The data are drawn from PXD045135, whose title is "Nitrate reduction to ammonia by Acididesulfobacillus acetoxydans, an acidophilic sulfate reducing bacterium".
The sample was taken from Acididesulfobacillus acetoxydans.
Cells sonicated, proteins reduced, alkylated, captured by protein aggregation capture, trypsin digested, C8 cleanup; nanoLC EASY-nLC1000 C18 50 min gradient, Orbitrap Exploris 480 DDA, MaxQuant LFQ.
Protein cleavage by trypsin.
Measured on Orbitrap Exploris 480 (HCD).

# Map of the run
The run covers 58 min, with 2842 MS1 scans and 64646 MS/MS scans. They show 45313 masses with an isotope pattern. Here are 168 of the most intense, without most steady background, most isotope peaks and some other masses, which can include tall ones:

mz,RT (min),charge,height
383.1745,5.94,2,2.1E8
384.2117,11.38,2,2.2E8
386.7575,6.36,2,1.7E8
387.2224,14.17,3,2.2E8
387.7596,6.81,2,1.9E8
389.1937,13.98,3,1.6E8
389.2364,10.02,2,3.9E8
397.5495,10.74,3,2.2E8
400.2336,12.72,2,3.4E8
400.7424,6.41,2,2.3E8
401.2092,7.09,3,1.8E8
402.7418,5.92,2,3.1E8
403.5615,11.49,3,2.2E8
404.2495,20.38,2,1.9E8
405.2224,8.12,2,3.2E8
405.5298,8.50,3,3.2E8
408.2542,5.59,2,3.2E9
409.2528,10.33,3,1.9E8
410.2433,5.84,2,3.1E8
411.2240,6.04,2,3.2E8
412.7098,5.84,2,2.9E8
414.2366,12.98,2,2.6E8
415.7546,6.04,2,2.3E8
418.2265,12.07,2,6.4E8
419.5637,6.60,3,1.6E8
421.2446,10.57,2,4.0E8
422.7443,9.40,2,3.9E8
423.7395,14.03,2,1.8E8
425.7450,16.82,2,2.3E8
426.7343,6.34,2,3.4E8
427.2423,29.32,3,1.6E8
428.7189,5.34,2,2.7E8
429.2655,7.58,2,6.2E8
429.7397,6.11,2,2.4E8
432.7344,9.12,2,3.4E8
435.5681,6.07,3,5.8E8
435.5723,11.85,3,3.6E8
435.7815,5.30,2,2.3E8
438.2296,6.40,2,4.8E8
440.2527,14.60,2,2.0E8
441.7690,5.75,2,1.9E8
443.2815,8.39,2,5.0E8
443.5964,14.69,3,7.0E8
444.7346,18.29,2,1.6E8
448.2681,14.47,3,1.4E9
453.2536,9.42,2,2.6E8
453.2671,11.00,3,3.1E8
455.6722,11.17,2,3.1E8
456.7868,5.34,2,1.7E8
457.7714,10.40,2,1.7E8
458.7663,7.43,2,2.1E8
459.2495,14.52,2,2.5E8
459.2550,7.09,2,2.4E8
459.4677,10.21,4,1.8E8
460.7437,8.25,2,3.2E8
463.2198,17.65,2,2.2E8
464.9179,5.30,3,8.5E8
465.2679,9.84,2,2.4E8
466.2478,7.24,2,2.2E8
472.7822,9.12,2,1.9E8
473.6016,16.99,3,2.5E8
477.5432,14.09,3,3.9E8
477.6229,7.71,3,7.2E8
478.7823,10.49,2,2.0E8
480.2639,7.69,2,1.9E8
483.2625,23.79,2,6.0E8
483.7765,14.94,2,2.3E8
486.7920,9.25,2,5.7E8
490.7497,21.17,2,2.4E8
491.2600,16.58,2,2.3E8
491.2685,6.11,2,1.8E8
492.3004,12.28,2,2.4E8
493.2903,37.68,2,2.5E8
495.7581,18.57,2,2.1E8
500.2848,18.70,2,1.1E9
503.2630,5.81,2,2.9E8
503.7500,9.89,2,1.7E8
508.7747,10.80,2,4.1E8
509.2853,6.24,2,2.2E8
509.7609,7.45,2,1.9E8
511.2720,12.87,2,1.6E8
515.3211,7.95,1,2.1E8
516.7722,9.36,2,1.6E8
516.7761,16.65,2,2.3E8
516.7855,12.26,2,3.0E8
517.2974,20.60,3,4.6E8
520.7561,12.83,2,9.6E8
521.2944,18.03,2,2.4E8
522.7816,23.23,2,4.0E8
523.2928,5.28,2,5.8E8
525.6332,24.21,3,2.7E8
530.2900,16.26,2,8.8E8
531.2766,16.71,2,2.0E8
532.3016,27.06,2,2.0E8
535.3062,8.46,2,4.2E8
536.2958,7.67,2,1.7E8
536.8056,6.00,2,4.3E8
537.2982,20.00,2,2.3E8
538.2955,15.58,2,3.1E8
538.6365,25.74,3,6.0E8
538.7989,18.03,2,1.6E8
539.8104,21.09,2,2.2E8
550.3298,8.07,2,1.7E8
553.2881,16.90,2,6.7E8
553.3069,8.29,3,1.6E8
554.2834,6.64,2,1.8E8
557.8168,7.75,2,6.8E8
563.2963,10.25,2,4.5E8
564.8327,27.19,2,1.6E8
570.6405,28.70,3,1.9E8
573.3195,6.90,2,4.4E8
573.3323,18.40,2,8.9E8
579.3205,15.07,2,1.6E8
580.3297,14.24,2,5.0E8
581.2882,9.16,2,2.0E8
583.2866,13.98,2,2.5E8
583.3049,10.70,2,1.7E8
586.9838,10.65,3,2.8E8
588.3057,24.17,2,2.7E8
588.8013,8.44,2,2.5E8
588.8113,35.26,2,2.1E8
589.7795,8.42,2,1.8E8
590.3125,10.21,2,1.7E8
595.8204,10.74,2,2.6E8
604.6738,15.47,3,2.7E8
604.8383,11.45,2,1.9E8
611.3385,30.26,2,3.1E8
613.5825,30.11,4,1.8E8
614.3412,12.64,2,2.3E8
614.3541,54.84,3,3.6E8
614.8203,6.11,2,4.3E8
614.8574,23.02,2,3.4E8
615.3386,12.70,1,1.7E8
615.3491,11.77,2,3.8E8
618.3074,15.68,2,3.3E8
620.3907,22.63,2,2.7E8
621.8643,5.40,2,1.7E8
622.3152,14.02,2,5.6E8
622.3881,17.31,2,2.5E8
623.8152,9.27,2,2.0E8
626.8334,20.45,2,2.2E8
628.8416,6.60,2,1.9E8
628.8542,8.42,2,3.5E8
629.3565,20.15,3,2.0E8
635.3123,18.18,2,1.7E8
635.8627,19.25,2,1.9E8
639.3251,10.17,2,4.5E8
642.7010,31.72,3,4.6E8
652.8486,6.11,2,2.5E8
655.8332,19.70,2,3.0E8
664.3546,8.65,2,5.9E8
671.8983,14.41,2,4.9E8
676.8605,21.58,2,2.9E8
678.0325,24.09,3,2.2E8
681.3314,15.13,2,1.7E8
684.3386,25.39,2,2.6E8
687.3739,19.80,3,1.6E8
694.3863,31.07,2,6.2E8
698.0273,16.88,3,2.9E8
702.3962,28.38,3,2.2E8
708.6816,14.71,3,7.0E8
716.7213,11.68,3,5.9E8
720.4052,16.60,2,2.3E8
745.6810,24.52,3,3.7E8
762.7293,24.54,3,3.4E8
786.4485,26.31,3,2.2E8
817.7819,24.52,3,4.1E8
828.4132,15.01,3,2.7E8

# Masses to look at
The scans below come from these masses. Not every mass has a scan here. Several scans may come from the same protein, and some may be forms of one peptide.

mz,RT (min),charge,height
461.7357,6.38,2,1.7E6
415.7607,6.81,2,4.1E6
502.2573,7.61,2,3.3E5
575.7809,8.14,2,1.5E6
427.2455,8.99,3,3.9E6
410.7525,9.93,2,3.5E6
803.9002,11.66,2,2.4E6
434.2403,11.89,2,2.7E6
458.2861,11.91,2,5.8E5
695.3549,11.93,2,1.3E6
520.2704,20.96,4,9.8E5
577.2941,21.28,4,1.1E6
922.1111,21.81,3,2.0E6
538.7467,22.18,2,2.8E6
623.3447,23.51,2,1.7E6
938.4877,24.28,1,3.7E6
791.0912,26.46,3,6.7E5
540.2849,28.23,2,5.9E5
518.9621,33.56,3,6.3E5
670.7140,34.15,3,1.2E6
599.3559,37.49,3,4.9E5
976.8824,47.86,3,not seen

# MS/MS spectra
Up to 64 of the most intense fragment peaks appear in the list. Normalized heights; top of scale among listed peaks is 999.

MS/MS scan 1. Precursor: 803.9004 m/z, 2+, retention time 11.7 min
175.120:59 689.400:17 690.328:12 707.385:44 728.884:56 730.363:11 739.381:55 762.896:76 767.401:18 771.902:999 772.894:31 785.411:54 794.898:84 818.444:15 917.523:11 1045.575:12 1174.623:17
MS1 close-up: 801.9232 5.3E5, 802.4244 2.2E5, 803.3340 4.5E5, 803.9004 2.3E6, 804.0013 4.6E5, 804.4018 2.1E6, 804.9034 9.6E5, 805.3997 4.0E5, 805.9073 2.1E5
Sequences that fit: {"EM[Oxidation]REQVENSSLIR": "firm, 99%"}
Protein: Aminotransferase (DEACI_0575, A0A8S0WNT7)
Marked peaks: {"y1": 175.120, "y6": 689.400, "y7": 818.444, "y8": 917.523, "y9": 1045.575, "y10": 1174.623, "y12++": 739.381, "y12-CH4SO++": 707.385, "precursor-CH4SO++": 771.902, "precursor-H2O++": 794.898}

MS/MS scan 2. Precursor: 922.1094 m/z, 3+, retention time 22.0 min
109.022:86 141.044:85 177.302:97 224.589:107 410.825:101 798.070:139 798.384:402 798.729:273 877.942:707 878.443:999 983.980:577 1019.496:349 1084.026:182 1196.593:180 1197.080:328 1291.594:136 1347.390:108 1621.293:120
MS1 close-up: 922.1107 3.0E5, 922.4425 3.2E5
Sequences that fit: {"IGDSPQEAPDPAAGRQEWGLGSQAGNR": "tentative, 60%"}
Protein: Amylopullulanase (DEACI_0811, A0A8S0X6R7), if the peptide is right
Marked peaks: {"y17++": 877.942, "y19++": 983.980, "y20++": 1019.496, "y21++": 1084.026, "y23++": 1196.593, "y17++ M+1": 878.443}

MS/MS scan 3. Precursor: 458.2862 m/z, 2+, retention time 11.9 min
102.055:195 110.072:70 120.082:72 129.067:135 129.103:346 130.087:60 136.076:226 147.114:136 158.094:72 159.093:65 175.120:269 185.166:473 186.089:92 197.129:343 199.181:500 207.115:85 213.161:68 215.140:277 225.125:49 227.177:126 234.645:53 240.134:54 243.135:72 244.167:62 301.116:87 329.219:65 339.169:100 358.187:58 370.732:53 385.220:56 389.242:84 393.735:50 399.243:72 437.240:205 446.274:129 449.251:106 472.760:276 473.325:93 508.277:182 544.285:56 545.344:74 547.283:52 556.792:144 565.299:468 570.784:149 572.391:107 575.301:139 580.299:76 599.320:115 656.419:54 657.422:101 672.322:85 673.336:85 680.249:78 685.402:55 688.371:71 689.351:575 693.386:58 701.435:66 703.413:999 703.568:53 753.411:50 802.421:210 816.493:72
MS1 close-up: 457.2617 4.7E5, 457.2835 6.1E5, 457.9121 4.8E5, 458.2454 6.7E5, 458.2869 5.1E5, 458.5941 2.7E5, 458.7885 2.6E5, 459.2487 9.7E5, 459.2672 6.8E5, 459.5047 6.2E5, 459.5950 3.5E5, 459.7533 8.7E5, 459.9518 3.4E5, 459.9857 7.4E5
Sequences that fit: {"VIGTVVATR": "firm, 99%"}
Protein: Ethanolamine utilisation protein EutN/carboxysome (DEACI_1968, A0A8S0WFS0)
Marked peaks: {"y1": 175.120, "y4": 446.274, "y5": 545.344, "y7": 703.413, "y8": 816.493, "b2": 213.161, "y1-NH3": 158.094, "y7-H2O": 685.402, "a2": 185.166}

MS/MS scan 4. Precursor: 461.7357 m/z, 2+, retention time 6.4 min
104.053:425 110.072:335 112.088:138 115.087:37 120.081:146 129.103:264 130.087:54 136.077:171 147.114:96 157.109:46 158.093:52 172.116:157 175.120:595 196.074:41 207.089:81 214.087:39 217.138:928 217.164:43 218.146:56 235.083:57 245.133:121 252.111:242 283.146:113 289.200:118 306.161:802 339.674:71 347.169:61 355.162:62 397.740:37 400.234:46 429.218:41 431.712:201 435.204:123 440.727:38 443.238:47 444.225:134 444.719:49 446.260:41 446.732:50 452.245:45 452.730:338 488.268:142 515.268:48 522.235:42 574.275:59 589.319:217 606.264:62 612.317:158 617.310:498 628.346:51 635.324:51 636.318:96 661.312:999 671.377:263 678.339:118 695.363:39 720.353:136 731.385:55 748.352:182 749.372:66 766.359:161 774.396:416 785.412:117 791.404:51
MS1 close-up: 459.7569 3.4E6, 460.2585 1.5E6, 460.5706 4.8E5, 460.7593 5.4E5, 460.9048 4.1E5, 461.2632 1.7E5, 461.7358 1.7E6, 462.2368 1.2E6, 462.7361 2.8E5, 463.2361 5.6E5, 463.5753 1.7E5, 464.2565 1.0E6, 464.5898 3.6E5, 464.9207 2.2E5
Sequences that fit: {"MISREMR": "good, 95%"}
Protein: Aminotransferase (DEACI_0575, A0A8S0WNT7)
Marked peaks: {"y1": 175.120, "y2": 306.161, "y3": 435.204, "y5": 678.339, "y5++": 339.674, "b2": 245.133, "b4": 488.268, "b5": 617.310, "b6": 748.352, "y1-H2O": 157.109, "y1-NH3": 158.093, "y4-NH3": 574.275, "y5-NH3": 661.312, "y6-NH3": 774.396, "a2": 217.138, "a5": 589.319, "a6": 720.353, "precursor-H2O++": 452.730, "M immonium": 104.053, "R-NH3 immonium": 112.088}

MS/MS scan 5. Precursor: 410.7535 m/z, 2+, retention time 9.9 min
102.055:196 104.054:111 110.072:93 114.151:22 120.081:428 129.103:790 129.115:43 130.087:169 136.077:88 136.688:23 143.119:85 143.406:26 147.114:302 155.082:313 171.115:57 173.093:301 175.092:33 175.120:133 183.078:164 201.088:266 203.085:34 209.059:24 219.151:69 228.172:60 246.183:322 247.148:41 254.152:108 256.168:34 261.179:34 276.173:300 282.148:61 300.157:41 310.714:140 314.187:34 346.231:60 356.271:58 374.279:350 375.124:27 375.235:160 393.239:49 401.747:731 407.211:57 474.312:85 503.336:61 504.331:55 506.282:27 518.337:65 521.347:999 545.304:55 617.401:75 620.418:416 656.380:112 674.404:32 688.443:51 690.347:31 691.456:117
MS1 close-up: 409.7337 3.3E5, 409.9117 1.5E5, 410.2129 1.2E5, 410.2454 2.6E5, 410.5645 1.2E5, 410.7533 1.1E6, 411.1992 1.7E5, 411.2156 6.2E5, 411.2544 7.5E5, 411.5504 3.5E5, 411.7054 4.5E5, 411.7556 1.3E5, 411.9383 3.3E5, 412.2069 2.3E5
Sequences that fit: {"EAVFKVK": "firm, 99%"}
Protein: DGC domain (DEACI_1463, A0A8S0WG19)
Marked peaks: {"y1": 147.114, "y2": 246.183, "y3": 374.279, "y4": 521.347, "y4++": 261.179, "y5": 620.418, "y5++": 310.714, "y6": 691.456, "y6++": 346.231, "b2": 201.088, "b3": 300.157, "y1-H2O": 129.103, "y1-NH3": 130.087, "y2-H2O": 228.172, "y4-H2O": 503.336, "b2-H2O": 183.078, "b3-H2O": 282.148, "b6-H2O": 656.380, "a1": 102.055, "a2": 173.093, "precursor-H2O++": 401.747, "int(AV-CO)": 143.119, "int(AV)": 171.115, "int(VF-CO)": 219.151, "int(VF)": 247.148, "int(FK)": 276.173, "int(VFKV)": 474.312, "F immonium": 120.081}

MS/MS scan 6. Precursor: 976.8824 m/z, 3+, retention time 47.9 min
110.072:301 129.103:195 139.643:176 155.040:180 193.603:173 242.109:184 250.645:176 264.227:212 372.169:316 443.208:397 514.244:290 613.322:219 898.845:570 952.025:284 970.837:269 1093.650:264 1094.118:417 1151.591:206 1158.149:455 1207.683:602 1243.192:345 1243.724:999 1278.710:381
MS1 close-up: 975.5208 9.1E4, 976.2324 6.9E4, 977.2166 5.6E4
Sequences that fit: {"AYHAAVEALVQAIAPWRPELIVGPEAR via the M+1 peak": "tentative, 60%"}
Protein: Adenine phosphoribosyltransferase (apt, A0A8S0XBW3), if the peptide is right
Marked peaks: {"y17++": 952.025, "y21++": 1158.149, "y22++": 1207.683, "y23++": 1243.192, "y24++": 1278.710, "b3": 372.169, "b4": 443.208, "b5": 514.244, "H immonium": 110.072}

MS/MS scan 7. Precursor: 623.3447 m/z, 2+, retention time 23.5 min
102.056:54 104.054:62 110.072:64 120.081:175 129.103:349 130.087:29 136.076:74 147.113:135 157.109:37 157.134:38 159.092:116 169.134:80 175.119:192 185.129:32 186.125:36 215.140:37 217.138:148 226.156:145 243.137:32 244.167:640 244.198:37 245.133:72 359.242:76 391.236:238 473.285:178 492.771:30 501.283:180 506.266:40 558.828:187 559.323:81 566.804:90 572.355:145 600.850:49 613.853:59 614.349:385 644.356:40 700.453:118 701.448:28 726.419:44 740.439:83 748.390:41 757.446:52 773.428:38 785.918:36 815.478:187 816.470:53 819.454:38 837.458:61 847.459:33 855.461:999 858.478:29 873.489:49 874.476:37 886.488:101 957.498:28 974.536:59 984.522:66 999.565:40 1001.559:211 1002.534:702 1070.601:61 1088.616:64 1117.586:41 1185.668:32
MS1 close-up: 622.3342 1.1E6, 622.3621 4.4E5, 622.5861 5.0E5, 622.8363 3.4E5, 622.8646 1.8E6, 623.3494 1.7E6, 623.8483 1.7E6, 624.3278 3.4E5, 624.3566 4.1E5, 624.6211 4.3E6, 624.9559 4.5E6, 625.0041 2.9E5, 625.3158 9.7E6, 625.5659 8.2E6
Sequences that fit: {"EIRVIEDFPK": "good, 90%"}
Protein: Adenine phosphoribosyltransferase (apt, A0A8S0XBW3)
Marked peaks: {"y1": 147.113, "y2": 244.167, "y3": 391.236, "y4": 506.266, "y6": 748.390, "y7": 847.459, "y9++": 558.828, "b2": 243.137, "b6": 740.439, "b7": 855.461, "b8": 1002.534, "y1-H2O": 129.103, "y1-NH3": 130.087, "y2-H2O": 226.156, "b7-H2O": 837.458, "b8-H2O": 984.522, "b8-H2O++": 492.771, "a1": 102.056, "a2": 215.140, "a8": 974.536, "precursor-H2O++": 614.349, "F immonium": 120.081}
Looks chimeric with: LMWDKVGIQR (2+, m/z 623.35): y1 175.119, b2 245.133, y4 473.285, y5 572.355, y6 700.453, y7 815.478, y8 1001.559

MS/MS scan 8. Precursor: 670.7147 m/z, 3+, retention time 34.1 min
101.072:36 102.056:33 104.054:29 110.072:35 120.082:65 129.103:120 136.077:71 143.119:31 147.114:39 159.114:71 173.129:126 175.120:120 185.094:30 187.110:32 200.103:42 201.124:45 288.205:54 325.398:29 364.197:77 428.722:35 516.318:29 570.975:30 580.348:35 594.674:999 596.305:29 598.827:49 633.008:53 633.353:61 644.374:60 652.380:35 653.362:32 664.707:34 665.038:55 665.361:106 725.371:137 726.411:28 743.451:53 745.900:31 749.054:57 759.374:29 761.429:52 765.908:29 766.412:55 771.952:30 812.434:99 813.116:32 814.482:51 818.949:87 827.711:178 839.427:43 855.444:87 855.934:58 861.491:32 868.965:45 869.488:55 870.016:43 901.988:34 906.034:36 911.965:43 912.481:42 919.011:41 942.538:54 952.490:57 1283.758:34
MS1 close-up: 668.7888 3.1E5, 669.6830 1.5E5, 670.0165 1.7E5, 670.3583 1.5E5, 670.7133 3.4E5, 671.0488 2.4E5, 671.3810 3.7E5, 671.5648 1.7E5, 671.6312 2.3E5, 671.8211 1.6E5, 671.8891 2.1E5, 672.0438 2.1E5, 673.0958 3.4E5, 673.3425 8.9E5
Sequences that fit: {"IDARRDELVQAVQELVR": "firm, 99%"}
Protein: Beta-Ala-Xaa dipeptidase (DEACI_2857, A0A8S0WPU6)
Marked peaks: {"y1": 175.120, "y4": 516.318, "y5": 644.374, "y6": 743.451, "y7": 814.482, "y8": 942.538, "y15+++": 594.674, "b6++": 364.197, "b7++": 428.722, "b10++": 598.827, "b14++": 812.434, "b15++": 868.965, "y6-NH3": 726.411, "y11-H2O++": 633.353, "b8-NH3": 952.490, "a2": 201.124, "precursor-H2O+++": 664.707, "precursor-NH3+++": 665.038, "Q immonium": 101.072, "E immonium": 102.056}

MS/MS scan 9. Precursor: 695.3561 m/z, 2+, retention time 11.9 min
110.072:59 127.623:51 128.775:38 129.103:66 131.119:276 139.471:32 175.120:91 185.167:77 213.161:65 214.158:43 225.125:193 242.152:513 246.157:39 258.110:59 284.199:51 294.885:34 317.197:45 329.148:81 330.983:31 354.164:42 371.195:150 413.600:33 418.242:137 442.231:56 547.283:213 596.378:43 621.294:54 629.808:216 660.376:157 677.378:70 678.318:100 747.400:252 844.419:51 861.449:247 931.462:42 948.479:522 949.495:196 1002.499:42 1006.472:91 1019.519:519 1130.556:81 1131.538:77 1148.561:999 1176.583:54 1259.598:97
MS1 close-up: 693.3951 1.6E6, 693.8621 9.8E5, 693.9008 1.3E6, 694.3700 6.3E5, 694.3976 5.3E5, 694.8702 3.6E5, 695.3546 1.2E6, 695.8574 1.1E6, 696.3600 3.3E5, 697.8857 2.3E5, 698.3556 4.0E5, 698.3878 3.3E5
Sequences that fit: {"LQEASNSIETAAR": "firm, 99%"}
Protein: DNA recombination RmuC (DEACI_4032, A0A8S0WA76)
Marked peaks: {"y1": 175.120, "y2": 246.157, "y3": 317.197, "y4": 418.242, "y5": 547.283, "y6": 660.376, "y7": 747.400, "y8": 861.449, "y9": 948.479, "y10": 1019.519, "y11": 1148.561, "b2": 242.152, "b3": 371.195, "b4": 442.231, "y8-NH3": 844.419, "y9-NH3": 931.462, "y10-NH3": 1002.499, "y11-H2O": 1130.556, "y11-NH3": 1131.538, "y12-NH3": 1259.598, "y12-H2O++": 629.808, "b2-NH3": 225.125, "b3-NH3": 354.164, "a2": 214.158, "int(QE)": 258.110, "int(QEA)": 329.148}

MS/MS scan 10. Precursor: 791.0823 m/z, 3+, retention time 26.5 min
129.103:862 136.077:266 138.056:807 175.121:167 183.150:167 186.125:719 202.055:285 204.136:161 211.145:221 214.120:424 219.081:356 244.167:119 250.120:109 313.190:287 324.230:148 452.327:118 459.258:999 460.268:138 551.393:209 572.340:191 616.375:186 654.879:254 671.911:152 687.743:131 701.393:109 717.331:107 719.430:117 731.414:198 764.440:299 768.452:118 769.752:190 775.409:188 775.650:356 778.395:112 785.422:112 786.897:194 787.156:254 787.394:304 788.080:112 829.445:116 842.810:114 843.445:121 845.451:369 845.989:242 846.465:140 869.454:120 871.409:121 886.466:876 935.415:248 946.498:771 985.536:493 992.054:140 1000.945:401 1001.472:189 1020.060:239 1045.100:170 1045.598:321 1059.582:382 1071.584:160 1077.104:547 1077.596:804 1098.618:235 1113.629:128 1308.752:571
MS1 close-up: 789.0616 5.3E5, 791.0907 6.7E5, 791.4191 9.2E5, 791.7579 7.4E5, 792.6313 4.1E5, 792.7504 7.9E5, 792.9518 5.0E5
Sequences that fit: {"AM[Oxidation]NGGM[Oxidation]ELVKPLLVGQELPSAGK": "good, 90%"}
Protein: Cobalamin (Vitamin B12)-binding domain protein (DEACI_1265, A0A8S0WF24)
Marked peaks: {"y2": 204.136, "y5": 459.258, "y6": 572.340, "y7": 701.393, "y8": 829.445, "y9": 886.466, "y10": 985.536, "y11": 1098.618, "y13": 1308.752, "y13++": 654.879, "y15++": 768.452, "y20++": 1020.060, "y21++": 1077.104, "b2": 219.081, "y1-H2O": 129.103, "y2-H2O": 186.125, "precursor-CH4SO+++": 769.752, "precursor-NH3+++": 785.422, "int(PLL)": 324.230, "int(KPLL)": 452.327, "y21++ M+1": 1077.596}

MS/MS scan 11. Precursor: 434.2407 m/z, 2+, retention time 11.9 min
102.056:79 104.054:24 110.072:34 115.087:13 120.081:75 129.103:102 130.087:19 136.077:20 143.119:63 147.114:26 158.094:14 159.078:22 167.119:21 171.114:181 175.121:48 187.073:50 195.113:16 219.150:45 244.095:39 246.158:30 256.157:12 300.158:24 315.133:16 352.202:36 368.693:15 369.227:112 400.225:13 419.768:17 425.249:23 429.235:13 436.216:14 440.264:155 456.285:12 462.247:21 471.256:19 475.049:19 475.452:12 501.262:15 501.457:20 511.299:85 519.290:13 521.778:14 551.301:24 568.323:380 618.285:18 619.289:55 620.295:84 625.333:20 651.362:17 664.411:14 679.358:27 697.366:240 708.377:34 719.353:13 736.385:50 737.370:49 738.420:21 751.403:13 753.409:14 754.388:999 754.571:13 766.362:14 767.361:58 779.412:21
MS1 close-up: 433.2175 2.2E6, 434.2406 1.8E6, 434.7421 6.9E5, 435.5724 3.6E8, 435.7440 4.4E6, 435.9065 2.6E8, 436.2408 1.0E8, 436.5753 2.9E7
Sequences that fit: no reliable match

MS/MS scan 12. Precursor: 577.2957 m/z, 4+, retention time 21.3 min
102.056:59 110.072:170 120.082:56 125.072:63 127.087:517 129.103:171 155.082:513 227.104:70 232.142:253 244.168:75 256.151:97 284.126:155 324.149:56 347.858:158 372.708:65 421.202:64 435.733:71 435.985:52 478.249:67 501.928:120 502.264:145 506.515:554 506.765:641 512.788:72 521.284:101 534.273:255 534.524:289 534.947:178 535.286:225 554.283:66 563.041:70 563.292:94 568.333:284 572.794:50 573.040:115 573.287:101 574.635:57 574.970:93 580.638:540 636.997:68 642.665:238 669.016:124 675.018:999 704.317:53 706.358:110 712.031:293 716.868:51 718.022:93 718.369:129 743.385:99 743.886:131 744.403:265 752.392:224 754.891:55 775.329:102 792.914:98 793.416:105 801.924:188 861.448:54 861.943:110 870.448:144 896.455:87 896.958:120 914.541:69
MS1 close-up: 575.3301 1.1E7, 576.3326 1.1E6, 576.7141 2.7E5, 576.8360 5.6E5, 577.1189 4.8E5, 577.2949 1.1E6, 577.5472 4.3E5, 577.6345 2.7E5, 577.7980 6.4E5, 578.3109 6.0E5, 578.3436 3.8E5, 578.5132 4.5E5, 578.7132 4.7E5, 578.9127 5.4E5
Sequences that fit: {"GPEPWHVAYVEPSRRPTDGR": "good, 90%"}
Protein: Glycine--tRNA ligase alpha subunit (glyQ, A0A8S0WRR2)
Marked peaks: {"y2": 232.142, "y9++": 521.284, "y9+++": 347.858, "y12++": 716.868, "y12+++": 478.249, "y13++": 752.392, "y13+++": 501.928, "y14++": 801.924, "y14+++": 534.947, "y15++": 870.448, "y15+++": 580.638, "y16+++": 642.665, "y17+++": 675.018, "y17++++": 506.515, "y18+++": 718.022, "y19++++": 563.041, "b2": 155.082, "b3": 284.126, "b6": 704.317, "y13-H2O++": 743.385, "y13-NH3++": 743.886, "y14-H2O++": 792.914, "y14-NH3++": 793.416, "y15-H2O++": 861.448, "y15-NH3++": 861.943, "a2": 127.087, "precursor-H2O++++": 572.794, "precursor-NH3++++": 573.040, "int(PE)": 227.104, "int(WH)": 324.149, "int(PWH)": 421.202, "E immonium": 102.056, "H immonium": 110.072, "y13+++ M+1": 502.264, "y17++++ M+1": 506.765, "y14+++ M+1": 535.286, "y19++++ M+1": 563.292, "precursor-NH3++++ M+1": 573.287}

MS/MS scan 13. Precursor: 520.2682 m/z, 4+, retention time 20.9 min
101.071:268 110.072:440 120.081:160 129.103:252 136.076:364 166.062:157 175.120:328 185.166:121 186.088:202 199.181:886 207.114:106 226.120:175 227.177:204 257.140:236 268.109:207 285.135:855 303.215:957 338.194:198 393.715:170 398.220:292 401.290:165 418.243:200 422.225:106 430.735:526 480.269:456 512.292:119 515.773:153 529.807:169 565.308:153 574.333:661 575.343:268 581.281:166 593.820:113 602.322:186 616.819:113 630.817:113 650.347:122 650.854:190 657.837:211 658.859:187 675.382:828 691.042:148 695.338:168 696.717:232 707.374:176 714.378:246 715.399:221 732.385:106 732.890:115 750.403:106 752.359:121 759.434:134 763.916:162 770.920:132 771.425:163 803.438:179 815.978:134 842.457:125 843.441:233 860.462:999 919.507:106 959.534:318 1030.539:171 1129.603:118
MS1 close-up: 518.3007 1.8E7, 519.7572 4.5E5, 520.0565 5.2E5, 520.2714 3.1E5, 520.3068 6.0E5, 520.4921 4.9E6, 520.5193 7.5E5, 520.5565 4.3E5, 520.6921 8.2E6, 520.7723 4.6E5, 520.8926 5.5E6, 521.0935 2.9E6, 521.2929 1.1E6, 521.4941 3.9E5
Sequences that fit: {"MISREMREQVENSSLIR": "good, 90%"}
Protein: Aminotransferase (DEACI_0575, A0A8S0WNT7)
Marked peaks: {"y1": 175.120, "y3": 401.290, "b9++": 581.281, "b10++": 630.817, "b11++": 695.338, "b12++": 752.359, "precursor-H2O++++": 515.773, "Q immonium": 101.071}
Looks chimeric with: LLFHPQTGKLYGGQVVGQTGVDKR (5+, m/z 520.49): b2 227.177, y2 303.215, y3 418.243, y5 574.333, y6 675.382, y7 803.438, y8 860.462, y9 959.534

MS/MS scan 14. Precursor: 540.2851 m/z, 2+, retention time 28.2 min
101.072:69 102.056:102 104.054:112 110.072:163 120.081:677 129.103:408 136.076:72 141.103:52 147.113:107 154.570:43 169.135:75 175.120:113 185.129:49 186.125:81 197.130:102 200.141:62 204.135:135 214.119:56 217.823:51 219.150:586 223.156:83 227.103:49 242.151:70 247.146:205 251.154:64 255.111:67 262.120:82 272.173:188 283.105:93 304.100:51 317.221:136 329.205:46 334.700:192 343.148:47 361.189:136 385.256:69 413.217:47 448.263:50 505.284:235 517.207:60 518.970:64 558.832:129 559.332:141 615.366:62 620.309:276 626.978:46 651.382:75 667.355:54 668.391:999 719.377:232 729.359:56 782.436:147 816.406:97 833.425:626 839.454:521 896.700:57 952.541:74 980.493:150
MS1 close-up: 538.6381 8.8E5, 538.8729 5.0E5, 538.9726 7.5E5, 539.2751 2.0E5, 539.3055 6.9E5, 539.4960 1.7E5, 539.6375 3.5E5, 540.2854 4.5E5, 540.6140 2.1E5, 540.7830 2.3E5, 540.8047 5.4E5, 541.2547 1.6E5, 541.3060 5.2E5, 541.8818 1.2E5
Sequences that fit: {"VFNVDGMLGK": "firm, 99%"}
Protein: Peptidase S11 D-alanyl-D-alanine carboxypeptidase 1 (DEACI_0303, A0A8S0X190)
Marked peaks: {"y1": 147.113, "y2": 204.135, "y3": 317.221, "y4": 448.263, "y5": 505.284, "y6": 620.309, "y7": 719.377, "y8": 833.425, "y9": 980.493, "b2": 247.146, "b3": 361.189, "y1-H2O": 129.103, "y2-H2O": 186.125, "y8-NH3": 816.406, "a2": 219.150, "int(NV)": 214.119, "int(FN)": 262.120, "int(DGM)": 304.100, "M immonium": 104.054, "F immonium": 120.081}
Looks chimeric with: GALGNPWLPR (2+, m/z 540.81): y1 175.120, b3 242.151, y2 272.173, y3 385.256, b5 413.217, y5 668.391, y6 782.436, y7 839.454, y8 952.541

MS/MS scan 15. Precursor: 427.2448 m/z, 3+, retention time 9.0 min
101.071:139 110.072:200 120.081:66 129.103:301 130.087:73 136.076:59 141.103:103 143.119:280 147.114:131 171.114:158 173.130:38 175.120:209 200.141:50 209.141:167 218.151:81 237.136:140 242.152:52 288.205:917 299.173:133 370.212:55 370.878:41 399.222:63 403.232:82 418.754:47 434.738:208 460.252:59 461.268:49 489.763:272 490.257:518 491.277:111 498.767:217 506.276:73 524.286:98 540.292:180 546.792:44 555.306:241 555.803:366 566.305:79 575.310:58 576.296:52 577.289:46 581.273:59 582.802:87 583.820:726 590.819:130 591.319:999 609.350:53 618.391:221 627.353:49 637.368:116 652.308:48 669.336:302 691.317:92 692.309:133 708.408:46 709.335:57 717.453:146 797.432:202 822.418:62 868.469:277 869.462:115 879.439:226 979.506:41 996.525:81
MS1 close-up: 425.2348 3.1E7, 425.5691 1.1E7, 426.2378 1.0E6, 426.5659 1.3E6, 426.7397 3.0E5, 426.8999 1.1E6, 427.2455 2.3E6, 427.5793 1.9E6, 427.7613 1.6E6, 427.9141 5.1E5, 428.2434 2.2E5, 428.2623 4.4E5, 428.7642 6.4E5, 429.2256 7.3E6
Sequences that fit: {"LGIQAKEHDIR": "firm, 99%"}
Protein: Glycine--tRNA ligase alpha subunit (glyQ, A0A8S0WRR2)
Marked peaks: {"y1": 175.120, "y2": 288.205, "y3": 403.232, "y4": 540.292, "y5": 669.336, "y6": 797.432, "y6++": 399.222, "y7": 868.469, "y7++": 434.738, "y8": 996.525, "y8++": 498.767, "y9++": 555.306, "y10++": 583.820, "b2": 171.114, "y5-NH3": 652.308, "y8-NH3": 979.506, "y8-H2O++": 489.763, "y8-NH3++": 490.257, "y9-NH3++": 546.792, "y10-NH3++": 575.310, "a2": 143.119, "int(AK)": 200.141, "int(IQ)": 242.152, "int(GIQ)": 299.173, "int(GIQA)": 370.212, "Q immonium": 101.071, "H immonium": 110.072}

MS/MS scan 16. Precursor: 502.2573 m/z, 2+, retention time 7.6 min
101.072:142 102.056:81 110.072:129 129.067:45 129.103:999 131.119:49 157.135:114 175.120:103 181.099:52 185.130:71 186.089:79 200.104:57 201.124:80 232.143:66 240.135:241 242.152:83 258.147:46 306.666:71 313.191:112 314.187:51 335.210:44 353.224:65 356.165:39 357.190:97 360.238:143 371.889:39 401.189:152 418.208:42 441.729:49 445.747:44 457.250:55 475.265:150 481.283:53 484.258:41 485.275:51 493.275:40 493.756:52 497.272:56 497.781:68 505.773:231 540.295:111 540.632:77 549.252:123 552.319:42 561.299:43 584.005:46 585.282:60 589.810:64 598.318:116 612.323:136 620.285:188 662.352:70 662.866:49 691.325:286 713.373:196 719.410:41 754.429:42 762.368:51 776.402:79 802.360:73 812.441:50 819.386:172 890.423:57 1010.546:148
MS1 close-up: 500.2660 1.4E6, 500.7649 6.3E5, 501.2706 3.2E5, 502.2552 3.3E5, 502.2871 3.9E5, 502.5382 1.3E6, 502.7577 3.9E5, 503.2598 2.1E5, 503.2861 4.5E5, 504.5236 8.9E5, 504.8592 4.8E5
Sequences that fit: {"LAQAAMQDR": "firm, 99%"}
Protein: Peptidase S11 D-alanyl-D-alanine carboxypeptidase 1 (DEACI_0303, A0A8S0X190)
Marked peaks: {"y1": 175.120, "y3": 418.208, "y4": 549.252, "y5": 620.285, "y6": 691.325, "y7": 819.386, "y8": 890.423, "b2": 185.130, "b3": 313.191, "y7-NH3": 802.360, "y7-H2O++": 401.189, "a2": 157.135, "Q immonium": 101.072}
Looks chimeric with: EKLQALKGQPTVTHDGRK (4+, m/z 502.29): b2 258.147, y3 360.238, y4 475.265, y5 612.323, y6 713.373, y7 812.441, y9 1010.546

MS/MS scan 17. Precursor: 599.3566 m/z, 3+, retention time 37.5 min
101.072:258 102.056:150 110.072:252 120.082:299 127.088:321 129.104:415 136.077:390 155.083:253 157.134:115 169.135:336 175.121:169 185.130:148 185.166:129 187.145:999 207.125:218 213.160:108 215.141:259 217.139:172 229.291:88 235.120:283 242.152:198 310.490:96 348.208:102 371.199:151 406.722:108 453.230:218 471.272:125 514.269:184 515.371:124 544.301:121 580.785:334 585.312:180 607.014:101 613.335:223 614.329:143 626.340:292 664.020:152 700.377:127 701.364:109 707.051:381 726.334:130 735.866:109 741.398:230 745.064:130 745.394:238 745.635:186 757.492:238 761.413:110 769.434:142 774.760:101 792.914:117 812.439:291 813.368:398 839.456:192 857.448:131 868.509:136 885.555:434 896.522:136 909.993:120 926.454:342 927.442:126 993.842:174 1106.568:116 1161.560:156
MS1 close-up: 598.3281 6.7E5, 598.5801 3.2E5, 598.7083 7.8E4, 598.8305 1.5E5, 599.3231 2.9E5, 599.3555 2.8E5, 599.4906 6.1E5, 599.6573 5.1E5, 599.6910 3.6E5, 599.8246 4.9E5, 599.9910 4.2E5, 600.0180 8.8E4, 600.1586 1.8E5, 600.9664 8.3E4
Sequences that fit: {"RDELVQAVQELVRIK": "firm, 99%"}
Protein: Beta-Ala-Xaa dipeptidase (DEACI_2857, A0A8S0WPU6)
Marked peaks: {"y4": 515.371, "y6": 757.492, "y7": 885.555, "b4": 514.269, "b5": 613.335, "b6": 741.398, "b6++": 371.199, "b7": 812.439, "b7++": 406.722, "y1-H2O": 129.104, "y7-NH3": 868.509, "Q immonium": 101.072, "E immonium": 102.056}

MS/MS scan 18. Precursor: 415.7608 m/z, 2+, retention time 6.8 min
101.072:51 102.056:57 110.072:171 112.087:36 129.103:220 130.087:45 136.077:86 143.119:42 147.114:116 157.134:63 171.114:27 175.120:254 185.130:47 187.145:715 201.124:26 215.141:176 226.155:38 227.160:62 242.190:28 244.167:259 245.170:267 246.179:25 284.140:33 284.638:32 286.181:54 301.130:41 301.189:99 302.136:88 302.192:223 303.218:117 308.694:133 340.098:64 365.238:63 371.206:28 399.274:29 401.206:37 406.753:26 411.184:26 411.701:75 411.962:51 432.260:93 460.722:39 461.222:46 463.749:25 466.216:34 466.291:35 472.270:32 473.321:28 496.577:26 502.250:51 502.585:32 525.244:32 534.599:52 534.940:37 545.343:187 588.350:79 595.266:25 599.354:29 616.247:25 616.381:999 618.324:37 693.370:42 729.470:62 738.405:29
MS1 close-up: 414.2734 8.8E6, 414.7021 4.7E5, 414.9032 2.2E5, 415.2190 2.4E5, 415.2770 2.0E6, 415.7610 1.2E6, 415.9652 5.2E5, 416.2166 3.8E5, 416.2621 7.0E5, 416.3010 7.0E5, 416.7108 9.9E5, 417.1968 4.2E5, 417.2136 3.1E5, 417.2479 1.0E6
Sequences that fit: {"TLAIEKR": "firm, 99%"}
Protein: DNA recombination RmuC (DEACI_4032, A0A8S0WA76)
Marked peaks: {"y1": 175.120, "y2": 303.218, "y3": 432.260, "y4": 545.343, "y5": 616.381, "y5++": 308.694, "y6": 729.470, "y6++": 365.238, "b2": 215.141, "b3": 286.181, "y5-NH3": 599.354, "a2": 187.145, "precursor-H2O++": 406.753, "int(LA-CO)": 157.134, "int(LA)": 185.130, "E immonium": 102.056, "R-NH3 immonium": 112.087}

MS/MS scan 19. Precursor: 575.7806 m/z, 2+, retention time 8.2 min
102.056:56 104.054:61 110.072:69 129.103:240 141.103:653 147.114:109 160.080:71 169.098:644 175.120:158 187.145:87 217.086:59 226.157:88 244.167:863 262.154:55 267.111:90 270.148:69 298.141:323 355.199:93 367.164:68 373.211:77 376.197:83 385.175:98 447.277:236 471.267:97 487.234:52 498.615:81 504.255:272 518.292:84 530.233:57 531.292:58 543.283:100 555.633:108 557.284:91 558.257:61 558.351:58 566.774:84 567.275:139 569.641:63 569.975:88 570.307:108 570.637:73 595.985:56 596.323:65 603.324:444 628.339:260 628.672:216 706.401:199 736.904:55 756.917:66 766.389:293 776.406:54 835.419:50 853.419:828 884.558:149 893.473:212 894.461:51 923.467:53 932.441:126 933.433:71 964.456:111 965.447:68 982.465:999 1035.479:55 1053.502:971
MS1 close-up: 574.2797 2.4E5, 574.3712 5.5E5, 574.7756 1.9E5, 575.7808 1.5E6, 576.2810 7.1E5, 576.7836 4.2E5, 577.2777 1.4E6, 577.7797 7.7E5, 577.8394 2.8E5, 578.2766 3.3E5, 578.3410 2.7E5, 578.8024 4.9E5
Sequences that fit: {"PAESYVQNSR": "firm, 99%"}
Protein: DNA-directed RNA polymerase (DEACI_0248, A0A8S0XCY8)
Marked peaks: {"y1": 175.120, "y2": 262.154, "y3": 376.197, "y4": 504.255, "y5": 603.324, "y6": 766.389, "y7": 853.419, "y8": 982.465, "y9": 1053.502, "b2": 169.098, "b3": 298.141, "b4": 385.175, "y4-NH3": 487.234, "y8-H2O": 964.456, "y8-NH3": 965.447, "b4-H2O": 367.164, "b5-H2O": 530.233, "a2": 141.103, "a3": 270.148, "precursor-H2O++": 566.774, "E immonium": 102.056}

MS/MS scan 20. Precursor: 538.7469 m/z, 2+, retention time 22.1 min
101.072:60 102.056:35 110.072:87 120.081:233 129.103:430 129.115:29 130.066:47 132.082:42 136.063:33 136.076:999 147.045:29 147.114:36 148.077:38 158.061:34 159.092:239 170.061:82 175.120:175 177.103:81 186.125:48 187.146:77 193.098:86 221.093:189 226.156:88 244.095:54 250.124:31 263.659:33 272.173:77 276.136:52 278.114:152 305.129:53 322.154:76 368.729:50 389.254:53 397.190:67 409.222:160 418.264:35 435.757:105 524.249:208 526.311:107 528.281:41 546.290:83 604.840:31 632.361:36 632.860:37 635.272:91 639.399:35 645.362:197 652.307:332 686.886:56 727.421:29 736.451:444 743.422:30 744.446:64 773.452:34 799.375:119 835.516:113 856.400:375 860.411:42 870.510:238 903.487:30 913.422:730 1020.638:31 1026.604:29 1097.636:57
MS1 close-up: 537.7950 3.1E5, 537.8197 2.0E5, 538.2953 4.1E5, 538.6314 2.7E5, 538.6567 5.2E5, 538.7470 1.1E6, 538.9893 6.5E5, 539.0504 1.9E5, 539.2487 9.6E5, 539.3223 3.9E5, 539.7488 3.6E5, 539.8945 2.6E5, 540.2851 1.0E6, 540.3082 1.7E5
Sequences that fit: {"YGGFQDSFR": "firm, 99%"}
Protein: O-antigen ligase-related protein (DEACI_0254, A0A8S0W1N6)
Marked peaks: {"y1": 175.120, "y3": 409.222, "y4": 524.249, "y5": 652.307, "y6": 799.375, "y7": 856.400, "y8": 913.422, "b2": 221.093, "b3": 278.114, "a2": 193.098, "int(QD)": 244.095, "int(FQ)": 276.136, "Q immonium": 101.072, "F immonium": 120.081, "R immonium": 129.115, "Y immonium": 136.076}
Looks chimeric with: KLFQAGVPKVEIER (3+, m/z 538.65): b3 389.254, y4 546.290, y5 645.362, b7 744.446, y6 773.452, y7 870.510, y9 1026.604, y10 1097.636

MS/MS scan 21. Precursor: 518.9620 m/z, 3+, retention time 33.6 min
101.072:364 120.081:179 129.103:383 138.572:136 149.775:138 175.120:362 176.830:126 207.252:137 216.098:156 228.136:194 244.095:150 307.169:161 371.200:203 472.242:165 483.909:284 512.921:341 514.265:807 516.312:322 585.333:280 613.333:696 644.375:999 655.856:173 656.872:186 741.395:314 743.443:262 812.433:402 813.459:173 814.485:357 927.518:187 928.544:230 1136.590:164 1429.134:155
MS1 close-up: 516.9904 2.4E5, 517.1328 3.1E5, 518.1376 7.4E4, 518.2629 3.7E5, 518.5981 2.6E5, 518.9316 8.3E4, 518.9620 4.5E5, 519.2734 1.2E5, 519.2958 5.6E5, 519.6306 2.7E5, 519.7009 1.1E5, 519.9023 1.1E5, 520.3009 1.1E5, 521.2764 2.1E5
Compared with scan 17, the neutral mass is about 241.18 Da lighter. Recurring here: that scan's b4, b5, b6, b6++ and b7. Shifted by that mass: scan 17's y6 to 516.312 (y4 here), y7 to 644.375 (y5 here).
Sequences that fit: {"RDELVQAVQELVR": "firm, 99%"}
Protein: Beta-Ala-Xaa dipeptidase (DEACI_2857, A0A8S0WPU6)
Marked peaks: {"y1": 175.120, "y4": 516.312, "y5": 644.375, "y6": 743.443, "y7": 814.485, "b4": 514.265, "b5": 613.333, "b5++": 307.169, "b6": 741.395, "b6++": 371.200, "b7": 812.433, "int(VQ)": 228.136, "Q immonium": 101.072}

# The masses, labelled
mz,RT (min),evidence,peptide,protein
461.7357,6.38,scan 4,MISREMR,Aminotransferase (A0A8S0WNT7)
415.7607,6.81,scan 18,TLAIEKR,DNA recombination RmuC (A0A8S0WA76)
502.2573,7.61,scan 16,LAQAAMQDR,Peptidase S11 D-alanyl-D-alanine carboxypeptidase 1 (A0A8S0X190)
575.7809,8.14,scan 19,PAESYVQNSR,DNA-directed RNA polymerase (A0A8S0XCY8)
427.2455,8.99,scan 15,LGIQAKEHDIR,glyQ
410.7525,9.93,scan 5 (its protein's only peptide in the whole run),EAVFKVK,DGC domain (A0A8S0WG19) (rests on one peptide)
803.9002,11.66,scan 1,EM[Oxidation]REQVENSSLIR,Aminotransferase (A0A8S0WNT7)
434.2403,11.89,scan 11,unknown,-
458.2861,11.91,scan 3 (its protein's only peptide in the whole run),VIGTVVATR,Ethanolamine utilisation protein EutN/carboxysome (A0A8S0WFS0) (rests on one peptide)
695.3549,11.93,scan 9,LQEASNSIETAAR,DNA recombination RmuC (A0A8S0WA76)
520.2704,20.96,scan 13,MISREMREQVENSSLIR,Aminotransferase (A0A8S0WNT7)
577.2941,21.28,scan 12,GPEPWHVAYVEPSRRPTDGR,glyQ
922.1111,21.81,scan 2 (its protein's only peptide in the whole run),IGDSPQEAPDPAAGRQEWGLGSQAGNR (uncertain),"Amylopullulanase (A0A8S0X6R7), if the peptide is right (rests on one peptide)"
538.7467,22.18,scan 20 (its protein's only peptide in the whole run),YGGFQDSFR,O-antigen ligase-related protein (A0A8S0W1N6) (rests on one peptide)
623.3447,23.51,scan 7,EIRVIEDFPK,apt
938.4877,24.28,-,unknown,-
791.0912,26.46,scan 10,AM[Oxidation]NGGM[Oxidation]ELVKPLLVGQELPSAGK,Cobalamin (Vitamin B12)-binding domain protein (A0A8S0WF24)
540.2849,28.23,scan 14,VFNVDGMLGK,Peptidase S11 D-alanyl-D-alanine carboxypeptidase 1 (A0A8S0X190)
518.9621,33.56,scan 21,RDELVQAVQELVR,Beta-Ala-Xaa dipeptidase (A0A8S0WPU6)
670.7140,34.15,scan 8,IDARRDELVQAVQELVR,Beta-Ala-Xaa dipeptidase (A0A8S0WPU6)
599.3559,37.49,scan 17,RDELVQAVQELVRIK,Beta-Ala-Xaa dipeptidase (A0A8S0WPU6)
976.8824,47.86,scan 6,AYHAAVEALVQAIAPWRPELIVGPEAR via the M+1 peak (uncertain),"apt, if the peptide is right"

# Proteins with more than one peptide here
- Scans 1, 4 and 13: 3 peptides of Aminotransferase (DEACI_0575, A0A8S0WNT7). These scans cover residues 1-17 of its 394 residues.
- Scans 8, 17 and 21: 3 peptides of Beta-Ala-Xaa dipeptidase (DEACI_2857, A0A8S0WPU6). These scans cover residues 7-25 of its 459 residues.
- Scans 9 and 18: 2 peptides of DNA recombination RmuC (DEACI_4032, A0A8S0WA76). These scans cover residues 348-354 and 383-395 of its 430 residues.
- Scans 12 and 15: 2 peptides of Glycine--tRNA ligase alpha subunit (glyQ, A0A8S0WRR2). These scans cover residues 89-108 and 144-154 of its 343 residues.
- Scans 14 and 16: 2 peptides of Peptidase S11 D-alanyl-D-alanine carboxypeptidase 1 (DEACI_0303, A0A8S0X190). These scans cover residues 220-228 and 247-256 of its 414 residues.